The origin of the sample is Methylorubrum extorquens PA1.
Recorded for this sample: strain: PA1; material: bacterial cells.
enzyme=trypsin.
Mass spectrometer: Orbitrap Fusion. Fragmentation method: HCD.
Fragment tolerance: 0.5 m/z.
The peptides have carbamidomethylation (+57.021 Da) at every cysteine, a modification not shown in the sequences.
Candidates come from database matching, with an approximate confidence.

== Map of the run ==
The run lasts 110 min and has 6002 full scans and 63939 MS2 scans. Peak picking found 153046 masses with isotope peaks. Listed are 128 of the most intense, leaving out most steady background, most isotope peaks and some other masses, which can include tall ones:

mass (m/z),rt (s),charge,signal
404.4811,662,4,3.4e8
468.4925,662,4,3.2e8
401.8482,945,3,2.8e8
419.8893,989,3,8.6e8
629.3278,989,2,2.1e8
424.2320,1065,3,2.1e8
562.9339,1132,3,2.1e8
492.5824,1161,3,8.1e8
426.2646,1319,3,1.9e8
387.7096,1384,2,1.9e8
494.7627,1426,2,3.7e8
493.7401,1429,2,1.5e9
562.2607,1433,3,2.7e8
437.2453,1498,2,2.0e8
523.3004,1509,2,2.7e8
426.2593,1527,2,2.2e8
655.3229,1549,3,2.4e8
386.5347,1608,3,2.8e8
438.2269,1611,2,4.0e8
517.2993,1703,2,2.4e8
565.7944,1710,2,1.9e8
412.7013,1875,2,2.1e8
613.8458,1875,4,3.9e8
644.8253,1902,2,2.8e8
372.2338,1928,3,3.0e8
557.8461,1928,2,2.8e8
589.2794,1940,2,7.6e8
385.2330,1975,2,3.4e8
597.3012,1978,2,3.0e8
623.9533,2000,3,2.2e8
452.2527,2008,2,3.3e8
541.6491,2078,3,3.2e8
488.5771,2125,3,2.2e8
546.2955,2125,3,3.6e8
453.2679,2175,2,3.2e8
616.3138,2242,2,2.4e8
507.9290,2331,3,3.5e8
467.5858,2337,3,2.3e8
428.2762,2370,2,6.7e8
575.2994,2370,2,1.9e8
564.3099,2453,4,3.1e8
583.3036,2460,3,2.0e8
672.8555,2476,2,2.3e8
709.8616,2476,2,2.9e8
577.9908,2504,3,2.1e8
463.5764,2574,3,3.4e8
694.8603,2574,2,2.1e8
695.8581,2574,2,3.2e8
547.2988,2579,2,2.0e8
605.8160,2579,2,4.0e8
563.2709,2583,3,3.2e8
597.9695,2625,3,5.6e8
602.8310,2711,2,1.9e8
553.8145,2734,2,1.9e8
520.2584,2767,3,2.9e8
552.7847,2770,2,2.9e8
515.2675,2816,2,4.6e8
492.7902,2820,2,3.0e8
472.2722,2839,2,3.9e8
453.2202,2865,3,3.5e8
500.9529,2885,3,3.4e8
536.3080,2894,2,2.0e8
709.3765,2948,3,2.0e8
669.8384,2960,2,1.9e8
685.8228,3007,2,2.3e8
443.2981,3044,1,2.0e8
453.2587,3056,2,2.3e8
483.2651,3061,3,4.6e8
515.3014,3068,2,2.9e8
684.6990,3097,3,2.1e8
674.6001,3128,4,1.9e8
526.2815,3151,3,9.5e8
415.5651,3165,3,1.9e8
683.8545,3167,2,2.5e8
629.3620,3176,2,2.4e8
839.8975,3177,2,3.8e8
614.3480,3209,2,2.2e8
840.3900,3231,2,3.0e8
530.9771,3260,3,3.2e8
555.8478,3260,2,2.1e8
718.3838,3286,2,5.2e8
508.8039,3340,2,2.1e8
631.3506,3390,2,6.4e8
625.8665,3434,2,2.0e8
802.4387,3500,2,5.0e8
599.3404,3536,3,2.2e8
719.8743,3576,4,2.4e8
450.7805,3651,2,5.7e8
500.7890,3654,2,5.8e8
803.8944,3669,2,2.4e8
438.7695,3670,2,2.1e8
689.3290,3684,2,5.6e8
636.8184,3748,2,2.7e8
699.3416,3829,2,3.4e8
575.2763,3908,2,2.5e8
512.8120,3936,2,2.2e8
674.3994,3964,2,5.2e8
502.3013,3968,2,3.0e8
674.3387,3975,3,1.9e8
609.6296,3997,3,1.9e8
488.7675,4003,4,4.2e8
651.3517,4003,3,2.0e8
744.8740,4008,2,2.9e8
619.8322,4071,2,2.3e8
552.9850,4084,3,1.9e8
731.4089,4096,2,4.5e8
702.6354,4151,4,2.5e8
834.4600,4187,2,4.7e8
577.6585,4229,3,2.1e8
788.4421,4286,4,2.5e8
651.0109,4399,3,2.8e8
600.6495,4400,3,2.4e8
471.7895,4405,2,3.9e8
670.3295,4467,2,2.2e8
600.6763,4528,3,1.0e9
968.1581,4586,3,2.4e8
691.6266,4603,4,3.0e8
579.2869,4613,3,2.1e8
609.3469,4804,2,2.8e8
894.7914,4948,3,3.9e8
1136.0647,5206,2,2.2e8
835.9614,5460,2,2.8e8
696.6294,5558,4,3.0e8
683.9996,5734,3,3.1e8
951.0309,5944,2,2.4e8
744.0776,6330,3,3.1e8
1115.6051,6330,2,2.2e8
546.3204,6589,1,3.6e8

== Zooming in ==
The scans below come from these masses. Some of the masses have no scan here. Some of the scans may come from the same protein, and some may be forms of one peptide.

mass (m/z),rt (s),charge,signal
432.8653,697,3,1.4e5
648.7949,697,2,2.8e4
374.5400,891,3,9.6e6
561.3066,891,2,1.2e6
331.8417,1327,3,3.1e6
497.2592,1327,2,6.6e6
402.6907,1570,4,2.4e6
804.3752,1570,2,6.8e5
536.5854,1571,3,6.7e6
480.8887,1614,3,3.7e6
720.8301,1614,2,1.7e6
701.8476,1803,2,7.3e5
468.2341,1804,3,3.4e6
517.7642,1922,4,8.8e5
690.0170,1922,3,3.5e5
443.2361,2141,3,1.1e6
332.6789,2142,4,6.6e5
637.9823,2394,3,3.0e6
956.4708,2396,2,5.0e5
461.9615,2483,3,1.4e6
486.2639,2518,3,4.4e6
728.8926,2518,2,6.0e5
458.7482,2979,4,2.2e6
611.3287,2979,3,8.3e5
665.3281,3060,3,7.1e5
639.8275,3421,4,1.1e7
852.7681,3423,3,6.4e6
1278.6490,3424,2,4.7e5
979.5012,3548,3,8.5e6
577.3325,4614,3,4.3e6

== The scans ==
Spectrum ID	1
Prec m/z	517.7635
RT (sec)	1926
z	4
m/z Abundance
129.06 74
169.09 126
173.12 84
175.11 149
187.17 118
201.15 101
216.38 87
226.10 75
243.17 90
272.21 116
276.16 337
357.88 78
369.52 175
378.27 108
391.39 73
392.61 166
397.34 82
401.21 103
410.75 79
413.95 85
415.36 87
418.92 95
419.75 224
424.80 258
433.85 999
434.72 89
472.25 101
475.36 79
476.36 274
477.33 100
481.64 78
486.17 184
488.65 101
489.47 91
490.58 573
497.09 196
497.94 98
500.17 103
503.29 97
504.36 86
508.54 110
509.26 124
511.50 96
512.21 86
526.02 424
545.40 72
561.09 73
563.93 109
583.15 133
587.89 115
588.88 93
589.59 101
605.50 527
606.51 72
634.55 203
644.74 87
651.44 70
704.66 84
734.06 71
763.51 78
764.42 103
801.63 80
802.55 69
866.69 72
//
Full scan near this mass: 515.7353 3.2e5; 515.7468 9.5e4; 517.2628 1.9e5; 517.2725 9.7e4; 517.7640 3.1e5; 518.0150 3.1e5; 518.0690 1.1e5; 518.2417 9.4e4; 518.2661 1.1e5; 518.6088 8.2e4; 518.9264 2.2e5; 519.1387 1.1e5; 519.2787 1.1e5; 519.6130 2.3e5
Candidates, best first:
1. RAAGHASSQIACGPVTLDTR	almost certain
Protein: Putative DNA-binding response regulator in two-component regulatory system (TK0001_4608, A0A2N9AVE5, Methylorubrum extorquens)
Fragment assignments: 433.85 = b9 2+; 490.58 = b10 2+; 605.50 = y5; 526.02 = b11 2+; 276.16 = y2; 634.55 = b13 2+; 175.11 = y1; 801.63 = y7; 475.36 = b5-H2O; 129.06 = a1; 391.39 = y3; 545.40 = y10 2+; 606.51 = y5 M+1; 651.44 = b7

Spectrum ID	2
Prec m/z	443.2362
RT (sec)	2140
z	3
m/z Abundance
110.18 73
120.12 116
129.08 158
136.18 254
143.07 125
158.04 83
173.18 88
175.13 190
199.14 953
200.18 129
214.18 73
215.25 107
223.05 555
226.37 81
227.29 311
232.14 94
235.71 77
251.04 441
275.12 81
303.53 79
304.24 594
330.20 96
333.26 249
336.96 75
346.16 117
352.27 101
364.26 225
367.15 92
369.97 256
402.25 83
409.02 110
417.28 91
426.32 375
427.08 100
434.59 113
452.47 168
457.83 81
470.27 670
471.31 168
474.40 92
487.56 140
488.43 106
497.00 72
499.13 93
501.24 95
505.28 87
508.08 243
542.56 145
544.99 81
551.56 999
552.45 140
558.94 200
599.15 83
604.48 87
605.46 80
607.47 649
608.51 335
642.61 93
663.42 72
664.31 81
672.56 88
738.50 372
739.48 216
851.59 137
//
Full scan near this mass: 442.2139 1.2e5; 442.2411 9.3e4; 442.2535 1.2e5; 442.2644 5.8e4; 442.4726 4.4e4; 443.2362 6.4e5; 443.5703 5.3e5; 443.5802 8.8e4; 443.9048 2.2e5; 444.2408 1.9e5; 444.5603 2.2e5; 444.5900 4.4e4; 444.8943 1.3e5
Candidates, best first:
1. LLSYLMHHTGR	almost certain
Protein: Putative DNA-binding response regulator in two-component regulatory system (TK0001_4608, A0A2N9AVE5, Methylorubrum extorquens)
Fragment assignments: 551.56 = y9 2+; 199.14 = a2; 470.27 = y4; 607.47 = y5; 304.24 = y5 2+; 426.32 = y7 2+; 738.50 = y6; 608.51 = y5 M+1; 227.29 = b2; 369.97 = y6 2+; 136.18 = immonium Y; 333.26 = y3; 508.08 = y8 2+; 739.48 = y6 M+1; 175.13 = y1; 471.31 = y4 M+1; 851.59 = y7; 232.14 = y2; 235.71 = y4 2+; 110.18 = immonium H; 214.18 = y2-H2O

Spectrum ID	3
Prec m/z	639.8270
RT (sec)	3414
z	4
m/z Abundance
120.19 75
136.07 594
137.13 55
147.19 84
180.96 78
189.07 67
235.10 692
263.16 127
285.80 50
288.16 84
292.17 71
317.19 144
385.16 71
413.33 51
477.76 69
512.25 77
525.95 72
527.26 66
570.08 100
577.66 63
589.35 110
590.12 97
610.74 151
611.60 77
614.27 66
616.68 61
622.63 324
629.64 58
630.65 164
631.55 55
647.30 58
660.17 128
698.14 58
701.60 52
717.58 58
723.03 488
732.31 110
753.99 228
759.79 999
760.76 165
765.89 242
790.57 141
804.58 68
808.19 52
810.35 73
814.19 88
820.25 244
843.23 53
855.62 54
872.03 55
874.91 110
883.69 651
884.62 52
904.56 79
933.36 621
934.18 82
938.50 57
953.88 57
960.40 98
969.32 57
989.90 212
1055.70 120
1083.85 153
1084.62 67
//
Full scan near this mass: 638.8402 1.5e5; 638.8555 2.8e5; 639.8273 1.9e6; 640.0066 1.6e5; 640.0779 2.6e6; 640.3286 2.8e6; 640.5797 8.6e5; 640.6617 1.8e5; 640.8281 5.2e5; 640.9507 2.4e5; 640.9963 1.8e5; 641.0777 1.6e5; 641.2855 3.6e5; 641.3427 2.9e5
Candidates, best first:
1. VYQGMIVGEHNRENDLEVNVLK	almost certain
Protein: Large ribosomal subunit assembly factor BipA (typA, A0A1S1P7R4, Methylorubrum extorquens)
Fragment assignments: 235.10 = a2; 883.69 = y15 2+; 933.36 = y16 2+; 136.07 = immonium Y; 723.03 = y19 3+; 622.63 = y16 3+; 989.90 = y17 2+; 1083.85 = y19 2+; 790.57 = y13 2+; 660.17 = y17 3+; 263.16 = b2; 589.35 = y15 3+; 874.91 = y15-NH3 2+ or y15-H2O 2+; 960.40 = b9-NH3; 147.19 = y1; 872.03 = b15 2+; 701.60 = y6

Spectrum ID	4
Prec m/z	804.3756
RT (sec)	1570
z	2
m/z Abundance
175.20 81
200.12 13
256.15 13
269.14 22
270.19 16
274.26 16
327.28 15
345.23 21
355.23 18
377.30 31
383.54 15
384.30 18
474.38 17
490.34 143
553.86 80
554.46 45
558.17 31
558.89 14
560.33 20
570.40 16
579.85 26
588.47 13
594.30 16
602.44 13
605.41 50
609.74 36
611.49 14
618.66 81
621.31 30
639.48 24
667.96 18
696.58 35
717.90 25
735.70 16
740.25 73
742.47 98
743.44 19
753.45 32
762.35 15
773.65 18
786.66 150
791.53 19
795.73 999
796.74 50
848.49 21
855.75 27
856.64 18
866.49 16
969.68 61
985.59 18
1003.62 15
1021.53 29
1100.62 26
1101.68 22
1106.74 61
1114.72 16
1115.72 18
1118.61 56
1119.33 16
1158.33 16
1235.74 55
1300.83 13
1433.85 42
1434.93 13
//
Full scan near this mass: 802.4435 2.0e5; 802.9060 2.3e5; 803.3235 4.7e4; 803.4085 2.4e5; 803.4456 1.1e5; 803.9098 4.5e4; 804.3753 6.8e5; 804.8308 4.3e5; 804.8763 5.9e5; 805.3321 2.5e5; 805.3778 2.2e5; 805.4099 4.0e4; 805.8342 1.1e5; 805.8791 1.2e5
Candidates, best first:
1. ESGVEHNLHDISDR	almost certain
Protein: DUF883 family protein (KEC54_08950, A0AAX3WJ93, Methylorubrum extorquens)
Fragment assignments: 795.73 = precursor-H2O 2+; 490.34 = y4; 742.47 = y6; 618.66 = y10 2+; 175.20 = y1; 553.86 = y9 2+; 740.25 = y13 2+; 969.68 = y8; 1106.74 = y9; 1118.61 = b10; 1235.74 = y10; 605.41 = y5; 1433.85 = b13; 696.58 = y12 2+; 753.45 = b7; 377.30 = y3; 621.31 = b6-H2O; 1100.62 = b10-H2O; 639.48 = b6; 345.23 = a4; 848.49 = b8-H2O; 743.44 = y6 M+1; 866.49 = b8; 1003.62 = b9; 1434.93 = b13 M+1

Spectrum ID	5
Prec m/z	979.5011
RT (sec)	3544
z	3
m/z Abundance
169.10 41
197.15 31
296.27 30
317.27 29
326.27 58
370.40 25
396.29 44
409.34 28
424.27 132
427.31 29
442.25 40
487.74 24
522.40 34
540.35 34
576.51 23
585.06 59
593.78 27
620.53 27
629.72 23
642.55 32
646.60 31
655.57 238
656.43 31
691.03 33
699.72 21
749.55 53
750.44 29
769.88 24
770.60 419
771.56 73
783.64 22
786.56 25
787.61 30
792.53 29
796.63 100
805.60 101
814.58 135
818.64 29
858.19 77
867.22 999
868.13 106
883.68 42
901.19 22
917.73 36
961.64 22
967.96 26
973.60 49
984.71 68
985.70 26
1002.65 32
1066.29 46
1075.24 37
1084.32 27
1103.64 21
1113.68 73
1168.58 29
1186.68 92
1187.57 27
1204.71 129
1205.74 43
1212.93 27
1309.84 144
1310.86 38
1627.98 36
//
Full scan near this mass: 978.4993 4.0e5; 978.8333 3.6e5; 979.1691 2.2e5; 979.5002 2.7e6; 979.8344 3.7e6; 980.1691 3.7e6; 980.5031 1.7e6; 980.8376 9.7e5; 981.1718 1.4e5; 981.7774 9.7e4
Candidates, best first:
1. SQGPNHQGPVTTPPTGAPVETLPENIAAR	almost certain
Protein: DUF883 family protein (KEC54_08950, A0AAX3WJ93, Methylorubrum extorquens)
Fragment assignments: 867.22 = y17 2+; 770.60 = y7; 655.57 = y12 2+ or y6-H2O; 1309.84 = y12; 814.58 = b17 2+; 1204.71 = b12; 805.60 = b17-H2O 2+; 1186.68 = b12-H2O; 858.19 = y17-H2O 2+; 1113.68 = y10; 771.56 = y7 M+1; 984.71 = y9; 749.55 = b7; 1066.29 = y21 2+; 1205.74 = b12 M+1; 883.68 = y8; 1075.24 = b22-H2O 2+; 917.73 = y18 2+; 1627.98 = b17; 1002.65 = b10; 317.27 = y3; 1187.57 = b12-H2O M+1; 1084.32 = b22 2+; 1212.93 = y11; 985.70 = y9 M+1; 370.40 = b4; 1103.64 = b11

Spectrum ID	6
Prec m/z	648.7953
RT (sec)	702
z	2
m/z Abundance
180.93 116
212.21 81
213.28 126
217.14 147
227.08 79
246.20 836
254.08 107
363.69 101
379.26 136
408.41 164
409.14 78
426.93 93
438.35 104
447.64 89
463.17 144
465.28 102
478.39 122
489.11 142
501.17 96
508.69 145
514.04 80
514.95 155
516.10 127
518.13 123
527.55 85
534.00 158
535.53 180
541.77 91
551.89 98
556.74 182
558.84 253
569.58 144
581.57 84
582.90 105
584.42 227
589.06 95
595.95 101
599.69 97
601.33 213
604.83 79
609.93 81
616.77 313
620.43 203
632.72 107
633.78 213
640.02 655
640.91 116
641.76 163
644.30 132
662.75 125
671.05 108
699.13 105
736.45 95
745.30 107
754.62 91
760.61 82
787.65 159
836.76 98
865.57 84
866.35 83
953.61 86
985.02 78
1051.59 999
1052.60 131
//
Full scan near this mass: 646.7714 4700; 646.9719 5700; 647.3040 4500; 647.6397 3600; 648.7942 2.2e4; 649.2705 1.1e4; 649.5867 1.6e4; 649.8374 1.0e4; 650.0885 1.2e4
Candidates, best first:
1. ERAGETYEDAR	highly likely
Protein: DUF883 family protein (KEC54_08950, A0AAX3WJ93, Methylorubrum extorquens)
Fragment assignments: 1051.59 = b9; 246.20 = y2; 640.02 = precursor-H2O 2+; 584.42 = y10 2+; 644.30 = b6; 1052.60 = b9 M+1

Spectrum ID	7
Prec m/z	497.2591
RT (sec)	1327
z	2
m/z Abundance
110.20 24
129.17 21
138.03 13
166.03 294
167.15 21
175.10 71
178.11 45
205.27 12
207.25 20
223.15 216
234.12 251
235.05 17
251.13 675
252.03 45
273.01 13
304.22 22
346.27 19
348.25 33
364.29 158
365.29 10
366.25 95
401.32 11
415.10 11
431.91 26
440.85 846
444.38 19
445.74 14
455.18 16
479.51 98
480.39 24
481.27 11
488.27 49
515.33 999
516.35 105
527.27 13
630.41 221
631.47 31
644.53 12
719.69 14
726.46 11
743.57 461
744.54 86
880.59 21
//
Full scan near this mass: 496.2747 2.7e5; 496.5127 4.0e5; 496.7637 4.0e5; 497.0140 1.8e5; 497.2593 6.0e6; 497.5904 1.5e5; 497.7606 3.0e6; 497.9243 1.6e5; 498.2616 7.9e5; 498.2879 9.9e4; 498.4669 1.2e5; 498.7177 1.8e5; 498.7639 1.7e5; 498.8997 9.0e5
Candidates, best first:
1. IHLDPNER	almost certain
Protein: Large ribosomal subunit assembly factor BipA (typA, A0A1S1P7R4, Methylorubrum extorquens)
Fragment assignments: 515.33 = y4; 440.85 = y7 2+; 251.13 = b2; 743.57 = y6; 234.12 = b2-NH3; 630.41 = y5; 223.15 = a2; 364.29 = b3; 516.35 = y4 M+1; 479.51 = b4; 744.54 = y6 M+1; 175.10 = y1; 488.27 = precursor-H2O 2+; 631.47 = y5 M+1; 431.91 = y7-H2O 2+; 110.20 = immonium H; 480.39 = b4 M+1; 304.22 = y2; 880.59 = y7; 365.29 = b3 M+1

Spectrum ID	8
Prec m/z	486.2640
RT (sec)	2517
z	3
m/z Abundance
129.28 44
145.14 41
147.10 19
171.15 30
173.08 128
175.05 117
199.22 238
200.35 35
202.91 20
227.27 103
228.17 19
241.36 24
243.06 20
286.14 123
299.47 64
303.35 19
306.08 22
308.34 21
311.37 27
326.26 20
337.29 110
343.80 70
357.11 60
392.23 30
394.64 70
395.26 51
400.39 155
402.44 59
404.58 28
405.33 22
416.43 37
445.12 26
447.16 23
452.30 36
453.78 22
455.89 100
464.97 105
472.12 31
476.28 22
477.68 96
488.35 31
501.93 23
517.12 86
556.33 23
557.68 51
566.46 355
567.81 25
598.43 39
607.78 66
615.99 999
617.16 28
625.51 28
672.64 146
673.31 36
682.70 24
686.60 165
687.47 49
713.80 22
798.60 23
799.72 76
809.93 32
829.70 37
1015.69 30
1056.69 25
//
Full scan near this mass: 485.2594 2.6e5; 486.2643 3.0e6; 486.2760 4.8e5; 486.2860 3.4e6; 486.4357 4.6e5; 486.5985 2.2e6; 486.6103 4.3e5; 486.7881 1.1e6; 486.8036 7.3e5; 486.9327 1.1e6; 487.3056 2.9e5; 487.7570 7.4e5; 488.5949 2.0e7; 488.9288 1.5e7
Candidates, best first:
1. LLVVEDDRDINR	almost certain
Protein: Putative DNA-binding response regulator in two-component regulatory system (TK0001_4608, A0A2N9AVE5, Methylorubrum extorquens)
Fragment assignments: 615.99 = y10 2+; 566.46 = y9 2+; 199.22 = a2; 672.64 = y11 2+; 175.05 = y1; 337.29 = y5 2+; 227.27 = b2; 517.12 = y4 or y8 2+; 402.44 = y3; 452.30 = y7 2+; 673.31 = y5; 308.34 = b3-H2O; 326.26 = b3

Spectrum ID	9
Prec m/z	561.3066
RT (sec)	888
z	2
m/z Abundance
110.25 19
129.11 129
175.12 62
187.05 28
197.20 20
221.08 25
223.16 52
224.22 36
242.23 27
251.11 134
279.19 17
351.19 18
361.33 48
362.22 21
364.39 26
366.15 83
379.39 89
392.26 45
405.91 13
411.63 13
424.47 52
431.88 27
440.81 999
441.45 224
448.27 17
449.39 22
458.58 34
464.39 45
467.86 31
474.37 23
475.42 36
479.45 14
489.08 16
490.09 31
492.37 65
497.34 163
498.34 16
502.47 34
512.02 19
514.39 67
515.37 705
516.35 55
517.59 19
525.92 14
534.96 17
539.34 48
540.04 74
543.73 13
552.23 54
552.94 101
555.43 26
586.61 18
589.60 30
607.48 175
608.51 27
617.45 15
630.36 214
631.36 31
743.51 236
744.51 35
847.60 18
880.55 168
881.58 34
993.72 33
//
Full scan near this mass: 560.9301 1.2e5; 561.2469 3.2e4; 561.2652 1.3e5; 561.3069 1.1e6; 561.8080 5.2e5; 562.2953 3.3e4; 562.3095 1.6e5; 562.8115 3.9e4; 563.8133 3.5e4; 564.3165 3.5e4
Compared with scan 7, this peptide measures about 128.10 Da heavier. Recurring here: that scan's y1, y4, y5, y6, y7 and y7 2+. Moved by the same mass: that scan's b2 to 379.39 (b3 here), b3 to 492.37 (b4 here), b4 to 607.48 (b5 here).
Candidates, best first:
1. KIHLDPNER	almost certain
Protein: Large ribosomal subunit assembly factor BipA (typA, A0A1S1P7R4, Methylorubrum extorquens)
Fragment assignments: 440.81 = y7 2+; 515.37 = y4; 743.51 = y6; 630.36 = y5; 607.48 = b5; 880.55 = y7; 497.34 = y4-H2O or y8 2+; 379.39 = b3; 492.37 = b4; 175.12 = y1; 516.35 = y4 M+1; 361.33 = b3-H2O; 475.42 = b4-NH3; 744.51 = y6 M+1; 881.58 = y7 M+1; 993.72 = y8; 631.36 = y5 M+1; 608.51 = b5 M+1; 242.23 = b2

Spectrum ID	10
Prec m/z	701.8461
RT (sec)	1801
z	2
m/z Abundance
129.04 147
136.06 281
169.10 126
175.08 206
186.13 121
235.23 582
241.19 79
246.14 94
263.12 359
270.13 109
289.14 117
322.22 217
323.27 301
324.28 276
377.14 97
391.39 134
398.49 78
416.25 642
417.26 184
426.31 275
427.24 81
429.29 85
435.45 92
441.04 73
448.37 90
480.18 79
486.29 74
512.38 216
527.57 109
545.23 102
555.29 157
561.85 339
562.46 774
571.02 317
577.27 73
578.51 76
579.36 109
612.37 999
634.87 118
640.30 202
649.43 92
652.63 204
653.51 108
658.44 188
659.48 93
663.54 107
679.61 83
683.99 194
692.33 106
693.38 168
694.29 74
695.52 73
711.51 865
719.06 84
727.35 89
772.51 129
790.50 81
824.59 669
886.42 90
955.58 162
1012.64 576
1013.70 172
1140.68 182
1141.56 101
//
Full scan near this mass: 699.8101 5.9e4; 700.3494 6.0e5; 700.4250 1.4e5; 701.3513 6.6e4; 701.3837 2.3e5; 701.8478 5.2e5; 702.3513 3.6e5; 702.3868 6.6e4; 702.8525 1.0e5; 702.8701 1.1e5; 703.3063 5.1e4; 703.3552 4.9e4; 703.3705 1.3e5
Candidates, best first:
1. VYQGMIVGEHNR	almost certain
Protein: Large ribosomal subunit assembly factor BipA (typA, A0A1S1P7R4, Methylorubrum extorquens)
Fragment assignments: 612.37 = y5; 711.51 = y6; 824.59 = y7; 235.23 = a2; 1012.64 = y9; 263.12 = b2; 571.02 = y10 2+; 136.06 = immonium Y; 426.31 = y3; 175.08 = y1; 652.63 = y11 2+; 1140.68 = y10; 1013.70 = y9 M+1; 955.58 = y8; 555.29 = y4; 391.39 = b3; 289.14 = y2; 579.36 = b5; 692.33 = b6; 1141.56 = y10 M+1; 448.37 = b4; 427.24 = y3 M+1

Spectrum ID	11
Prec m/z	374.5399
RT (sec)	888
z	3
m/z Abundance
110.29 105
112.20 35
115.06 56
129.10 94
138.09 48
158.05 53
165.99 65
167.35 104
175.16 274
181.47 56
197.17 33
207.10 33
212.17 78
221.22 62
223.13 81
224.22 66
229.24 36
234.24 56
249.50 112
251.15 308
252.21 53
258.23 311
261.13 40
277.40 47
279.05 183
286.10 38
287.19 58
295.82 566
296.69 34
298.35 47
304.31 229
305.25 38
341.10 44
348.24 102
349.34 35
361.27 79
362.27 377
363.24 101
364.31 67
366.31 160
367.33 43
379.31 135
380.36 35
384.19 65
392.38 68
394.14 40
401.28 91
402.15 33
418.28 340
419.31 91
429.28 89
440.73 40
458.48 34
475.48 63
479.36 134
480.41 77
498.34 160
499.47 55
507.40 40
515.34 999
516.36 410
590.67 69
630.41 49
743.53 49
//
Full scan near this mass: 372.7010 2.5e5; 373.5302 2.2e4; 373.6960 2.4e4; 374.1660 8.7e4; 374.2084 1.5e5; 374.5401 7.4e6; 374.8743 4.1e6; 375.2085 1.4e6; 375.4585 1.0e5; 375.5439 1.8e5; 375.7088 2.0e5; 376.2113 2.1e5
Same neutral mass as scan 9, at another charge and at about the same time. The peaks in common include scan 9's b3, y1, y4, y5, y6 and y7 2+.
Candidates, best first:
1. KIHLDPNER	almost certain
Protein: Large ribosomal subunit assembly factor BipA (typA, A0A1S1P7R4, Methylorubrum extorquens)
Fragment assignments: 515.34 = y4; 516.36 = y4 M+1; 362.27 = b3-NH3; 418.28 = y3; 258.23 = y4 2+; 175.16 = y1; 304.31 = y2 or b5 2+; 379.31 = b3; 110.29 = immonium H; 363.24 = b3-NH3 M+1; 419.31 = y3 M+1; 361.27 = b3-H2O; 287.19 = y2-NH3; 630.41 = y5; 743.53 = y6; 440.73 = y7 2+; 380.36 = b3 M+1

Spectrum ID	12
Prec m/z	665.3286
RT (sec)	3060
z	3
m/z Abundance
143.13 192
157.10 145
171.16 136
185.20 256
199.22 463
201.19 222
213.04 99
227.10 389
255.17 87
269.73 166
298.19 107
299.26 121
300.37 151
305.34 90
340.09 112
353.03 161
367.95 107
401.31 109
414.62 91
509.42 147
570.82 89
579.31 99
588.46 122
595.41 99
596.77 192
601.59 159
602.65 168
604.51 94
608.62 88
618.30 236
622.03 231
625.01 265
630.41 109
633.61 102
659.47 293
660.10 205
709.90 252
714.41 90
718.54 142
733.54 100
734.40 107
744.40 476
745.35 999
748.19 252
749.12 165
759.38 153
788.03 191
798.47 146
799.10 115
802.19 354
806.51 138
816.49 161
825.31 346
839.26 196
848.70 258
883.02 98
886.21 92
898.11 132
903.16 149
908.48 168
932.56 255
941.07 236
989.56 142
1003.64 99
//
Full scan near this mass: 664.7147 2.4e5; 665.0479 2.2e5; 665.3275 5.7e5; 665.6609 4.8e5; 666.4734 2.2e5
Candidates, best first: unidentified

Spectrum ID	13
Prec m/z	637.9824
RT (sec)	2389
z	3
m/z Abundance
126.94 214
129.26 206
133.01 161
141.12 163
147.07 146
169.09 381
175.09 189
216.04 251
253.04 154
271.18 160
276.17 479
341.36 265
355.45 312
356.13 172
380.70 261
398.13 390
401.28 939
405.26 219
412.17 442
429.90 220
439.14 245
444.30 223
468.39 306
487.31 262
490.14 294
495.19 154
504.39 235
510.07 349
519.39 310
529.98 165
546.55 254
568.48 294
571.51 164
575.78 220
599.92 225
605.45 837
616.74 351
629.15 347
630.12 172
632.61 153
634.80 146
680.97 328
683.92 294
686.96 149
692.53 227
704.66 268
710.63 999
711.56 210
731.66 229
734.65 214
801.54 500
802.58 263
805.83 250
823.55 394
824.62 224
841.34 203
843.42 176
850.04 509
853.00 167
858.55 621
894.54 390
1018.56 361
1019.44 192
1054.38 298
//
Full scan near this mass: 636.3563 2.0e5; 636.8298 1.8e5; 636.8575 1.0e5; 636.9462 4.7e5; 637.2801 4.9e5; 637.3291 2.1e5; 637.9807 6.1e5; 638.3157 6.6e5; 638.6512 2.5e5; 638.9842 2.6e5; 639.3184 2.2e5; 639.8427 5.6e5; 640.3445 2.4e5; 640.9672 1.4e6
Against scan 1, this peptide measures about 156.10 Da lighter. The peaks in common include scan 1's y1, y2, y5 and y7. Moved by the same mass, divided by the ion's charge: that scan's b7 to 495.19 (b6 here), b10 2+ to 412.17 (b9 2+ here).
Candidates, best first:
1. AAGHASSQIACGPVTLDTR	almost certain
Protein: Putative DNA-binding response regulator in two-component regulatory system (TK0001_4608, A0A2N9AVE5, Methylorubrum extorquens)
Fragment assignments: 401.28 = y7 2+; 605.45 = y5; 858.55 = y8; 801.54 = y7; 276.17 = y2; 412.17 = b9 2+; 823.55 = b9; 894.54 = b10; 169.09 = b4 2+; 1018.56 = y9; 510.07 = y9 2+; 802.58 = y7 M+1; 487.31 = y4-NH3; 504.39 = y4; 824.62 = b9 M+1; 429.90 = y8 2+; 1019.44 = y9 M+1; 175.09 = y1; 495.19 = b6

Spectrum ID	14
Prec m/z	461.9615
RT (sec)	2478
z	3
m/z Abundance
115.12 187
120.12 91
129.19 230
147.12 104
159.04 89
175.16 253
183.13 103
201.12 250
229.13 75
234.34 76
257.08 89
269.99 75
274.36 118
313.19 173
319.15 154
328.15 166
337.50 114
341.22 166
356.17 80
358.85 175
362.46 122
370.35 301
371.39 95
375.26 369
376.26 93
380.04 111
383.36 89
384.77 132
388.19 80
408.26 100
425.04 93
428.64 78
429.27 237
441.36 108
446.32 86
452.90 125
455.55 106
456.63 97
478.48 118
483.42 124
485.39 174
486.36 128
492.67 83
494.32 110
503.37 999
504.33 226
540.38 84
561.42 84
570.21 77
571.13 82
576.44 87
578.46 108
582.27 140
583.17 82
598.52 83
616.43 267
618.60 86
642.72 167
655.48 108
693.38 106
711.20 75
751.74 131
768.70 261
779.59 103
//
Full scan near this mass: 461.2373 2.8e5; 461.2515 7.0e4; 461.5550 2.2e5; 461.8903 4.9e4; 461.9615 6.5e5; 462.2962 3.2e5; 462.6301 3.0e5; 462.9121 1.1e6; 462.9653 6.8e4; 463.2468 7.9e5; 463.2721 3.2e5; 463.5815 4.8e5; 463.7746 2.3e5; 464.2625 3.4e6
Candidates, best first:
1. KKLAVDLIQTVR	almost certain
Protein: Putative DNA-binding response regulator in two-component regulatory system (TK0001_4608, A0A2N9AVE5, Methylorubrum extorquens)
Fragment assignments: 503.37 = y4; 375.26 = y3; 370.35 = b3; 616.43 = y5; 175.16 = y1; 129.19 = b2 2+; 504.33 = y4 M+1; 384.77 = b7 2+; 274.36 = y2; 441.36 = b4 or b8 2+; 655.48 = b6; 371.39 = b3 M+1; 376.26 = y3 M+1; 540.38 = b5; 229.13 = a2

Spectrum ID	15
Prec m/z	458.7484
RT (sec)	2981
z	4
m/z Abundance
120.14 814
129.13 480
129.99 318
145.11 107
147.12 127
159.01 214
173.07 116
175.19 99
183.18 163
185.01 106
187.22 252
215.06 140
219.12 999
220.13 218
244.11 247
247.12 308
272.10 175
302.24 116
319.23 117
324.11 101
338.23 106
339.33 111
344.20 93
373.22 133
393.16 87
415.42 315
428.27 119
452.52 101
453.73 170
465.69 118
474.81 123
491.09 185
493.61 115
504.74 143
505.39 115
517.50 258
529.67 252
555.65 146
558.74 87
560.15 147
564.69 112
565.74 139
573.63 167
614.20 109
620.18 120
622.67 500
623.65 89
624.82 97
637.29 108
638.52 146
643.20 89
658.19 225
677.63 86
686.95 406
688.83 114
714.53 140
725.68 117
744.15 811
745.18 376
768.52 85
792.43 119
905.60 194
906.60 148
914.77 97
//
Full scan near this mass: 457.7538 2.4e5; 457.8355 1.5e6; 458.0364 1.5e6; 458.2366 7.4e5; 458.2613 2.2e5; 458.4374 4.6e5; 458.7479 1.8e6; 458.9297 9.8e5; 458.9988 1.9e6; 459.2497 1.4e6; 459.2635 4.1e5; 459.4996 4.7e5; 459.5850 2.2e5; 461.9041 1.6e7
Candidates, best first:
1. VFVDGAPIKLTSHEYR	almost certain
Protein: Putative DNA-binding response regulator in two-component regulatory system (TK0001_4608, A0A2N9AVE5, Methylorubrum extorquens)
Fragment assignments: 219.12 = a2; 120.14 = immonium F; 744.15 = y13 2+; 622.67 = y10 2+; 415.42 = y10 3+; 247.12 = b2; 517.50 = y8 2+; 658.19 = y11 2+; 905.60 = y7; 792.43 = y6; 338.23 = y2; 175.19 = y1

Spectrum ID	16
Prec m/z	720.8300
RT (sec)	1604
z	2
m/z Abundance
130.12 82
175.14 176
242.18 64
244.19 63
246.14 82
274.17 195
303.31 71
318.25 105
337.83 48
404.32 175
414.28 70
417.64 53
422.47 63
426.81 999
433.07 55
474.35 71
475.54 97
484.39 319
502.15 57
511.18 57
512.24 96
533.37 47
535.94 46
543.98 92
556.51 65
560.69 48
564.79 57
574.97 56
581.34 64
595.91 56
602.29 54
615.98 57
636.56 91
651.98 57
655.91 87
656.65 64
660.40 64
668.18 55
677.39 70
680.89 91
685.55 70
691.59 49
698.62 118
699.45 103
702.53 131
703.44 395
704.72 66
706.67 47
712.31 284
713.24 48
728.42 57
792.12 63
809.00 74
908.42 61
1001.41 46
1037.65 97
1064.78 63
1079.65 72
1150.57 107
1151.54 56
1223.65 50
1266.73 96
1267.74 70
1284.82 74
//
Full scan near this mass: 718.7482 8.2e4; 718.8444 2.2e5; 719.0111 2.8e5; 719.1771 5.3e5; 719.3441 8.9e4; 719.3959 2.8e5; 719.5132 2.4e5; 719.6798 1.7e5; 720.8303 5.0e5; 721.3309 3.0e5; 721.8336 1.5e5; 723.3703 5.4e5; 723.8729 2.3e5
Candidates, best first:
1. SWAEDRYETQR	almost certain
Protein: DUF883 family protein (KEC54_08950, A0AAX3WJ93, Methylorubrum extorquens)
Fragment assignments: 426.81 = y6 2+; 484.39 = y7 2+; 274.17 = b2; 175.14 = y1; 404.32 = y3; 1150.57 = y9-NH3; 1037.65 = b8; 475.54 = y7-H2O 2+; 1266.73 = b10; 246.14 = a2; 1079.65 = y8-NH3; 474.35 = b4; 303.31 = y2; 1267.74 = b10 M+1; 677.39 = y10 2+; 908.42 = b7; 728.42 = b6-NH3; 1151.54 = y9-NH3 M+1; 533.37 = y4

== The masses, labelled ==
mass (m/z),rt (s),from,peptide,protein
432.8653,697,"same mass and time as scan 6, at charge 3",ERAGETYEDAR,DUF883 family protein (A0AAX3WJ93)
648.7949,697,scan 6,ERAGETYEDAR,DUF883 family protein (A0AAX3WJ93)
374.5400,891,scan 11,KIHLDPNER,typA
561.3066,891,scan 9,KIHLDPNER,typA
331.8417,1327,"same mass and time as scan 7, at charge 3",IHLDPNER,typA
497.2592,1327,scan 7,IHLDPNER,typA
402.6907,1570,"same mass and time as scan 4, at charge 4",ESGVEHNLHDISDR,DUF883 family protein (A0AAX3WJ93)
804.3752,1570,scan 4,ESGVEHNLHDISDR,DUF883 family protein (A0AAX3WJ93)
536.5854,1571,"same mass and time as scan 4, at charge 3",ESGVEHNLHDISDR,DUF883 family protein (A0AAX3WJ93)
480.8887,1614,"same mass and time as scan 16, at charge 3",SWAEDRYETQR,DUF883 family protein (A0AAX3WJ93)
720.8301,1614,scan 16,SWAEDRYETQR,DUF883 family protein (A0AAX3WJ93)
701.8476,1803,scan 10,VYQGMIVGEHNR,typA
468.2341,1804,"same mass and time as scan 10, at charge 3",VYQGMIVGEHNR,typA
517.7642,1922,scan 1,RAAGHASSQIACGPVTLDTR,Putative DNA-binding response regulator in two-component regulatory system (A0A2N9AVE5)
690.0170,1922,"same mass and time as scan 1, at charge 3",RAAGHASSQIACGPVTLDTR,Putative DNA-binding response regulator in two-component regulatory system (A0A2N9AVE5)
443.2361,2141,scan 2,LLSYLMHHTGR,Putative DNA-binding response regulator in two-component regulatory system (A0A2N9AVE5)
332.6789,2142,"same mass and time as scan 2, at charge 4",LLSYLMHHTGR,Putative DNA-binding response regulator in two-component regulatory system (A0A2N9AVE5)
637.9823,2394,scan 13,AAGHASSQIACGPVTLDTR,Putative DNA-binding response regulator in two-component regulatory system (A0A2N9AVE5)
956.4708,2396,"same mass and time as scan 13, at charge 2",AAGHASSQIACGPVTLDTR,Putative DNA-binding response regulator in two-component regulatory system (A0A2N9AVE5)
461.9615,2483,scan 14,KKLAVDLIQTVR,Putative DNA-binding response regulator in two-component regulatory system (A0A2N9AVE5)
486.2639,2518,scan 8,LLVVEDDRDINR,Putative DNA-binding response regulator in two-component regulatory system (A0A2N9AVE5)
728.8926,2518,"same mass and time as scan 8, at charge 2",LLVVEDDRDINR,Putative DNA-binding response regulator in two-component regulatory system (A0A2N9AVE5)
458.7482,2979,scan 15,VFVDGAPIKLTSHEYR,Putative DNA-binding response regulator in two-component regulatory system (A0A2N9AVE5)
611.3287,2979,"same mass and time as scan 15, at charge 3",VFVDGAPIKLTSHEYR,Putative DNA-binding response regulator in two-component regulatory system (A0A2N9AVE5)
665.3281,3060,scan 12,unknown,-
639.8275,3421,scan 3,VYQGMIVGEHNRENDLEVNVLK,typA
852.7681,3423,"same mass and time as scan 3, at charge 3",VYQGMIVGEHNRENDLEVNVLK,typA
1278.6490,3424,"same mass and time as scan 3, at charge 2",VYQGMIVGEHNRENDLEVNVLK,typA
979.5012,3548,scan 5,SQGPNHQGPVTTPPTGAPVETLPENIAAR,DUF883 family protein (A0AAX3WJ93)
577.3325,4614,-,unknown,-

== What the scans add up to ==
- Scans 1, 2, 8, 13, 14 and 15: 6 peptides of Putative DNA-binding response regulator in two-component regulatory system (TK0001_4608, A0A2N9AVE5, Methylorubrum extorquens). These scans cover residues 3-14, 118-137, 141-167 and 199-210 of its 225 residues.
- Scans 3, 7, 9, 10 and 11: 4 peptides of Large ribosomal subunit assembly factor BipA (typA, A0A1S1P7R4, Methylorubrum extorquens). These scans cover residues 517-538 and 588-596 of its 608 residues.
- Scans 4, 5, 6 and 16: 4 peptides of DUF883 family protein (KEC54_08950, A0AAX3WJ93, Methylorubrum extorquens). These scans cover residues 2-30, 36-49 and 114-135 of its 282 residues.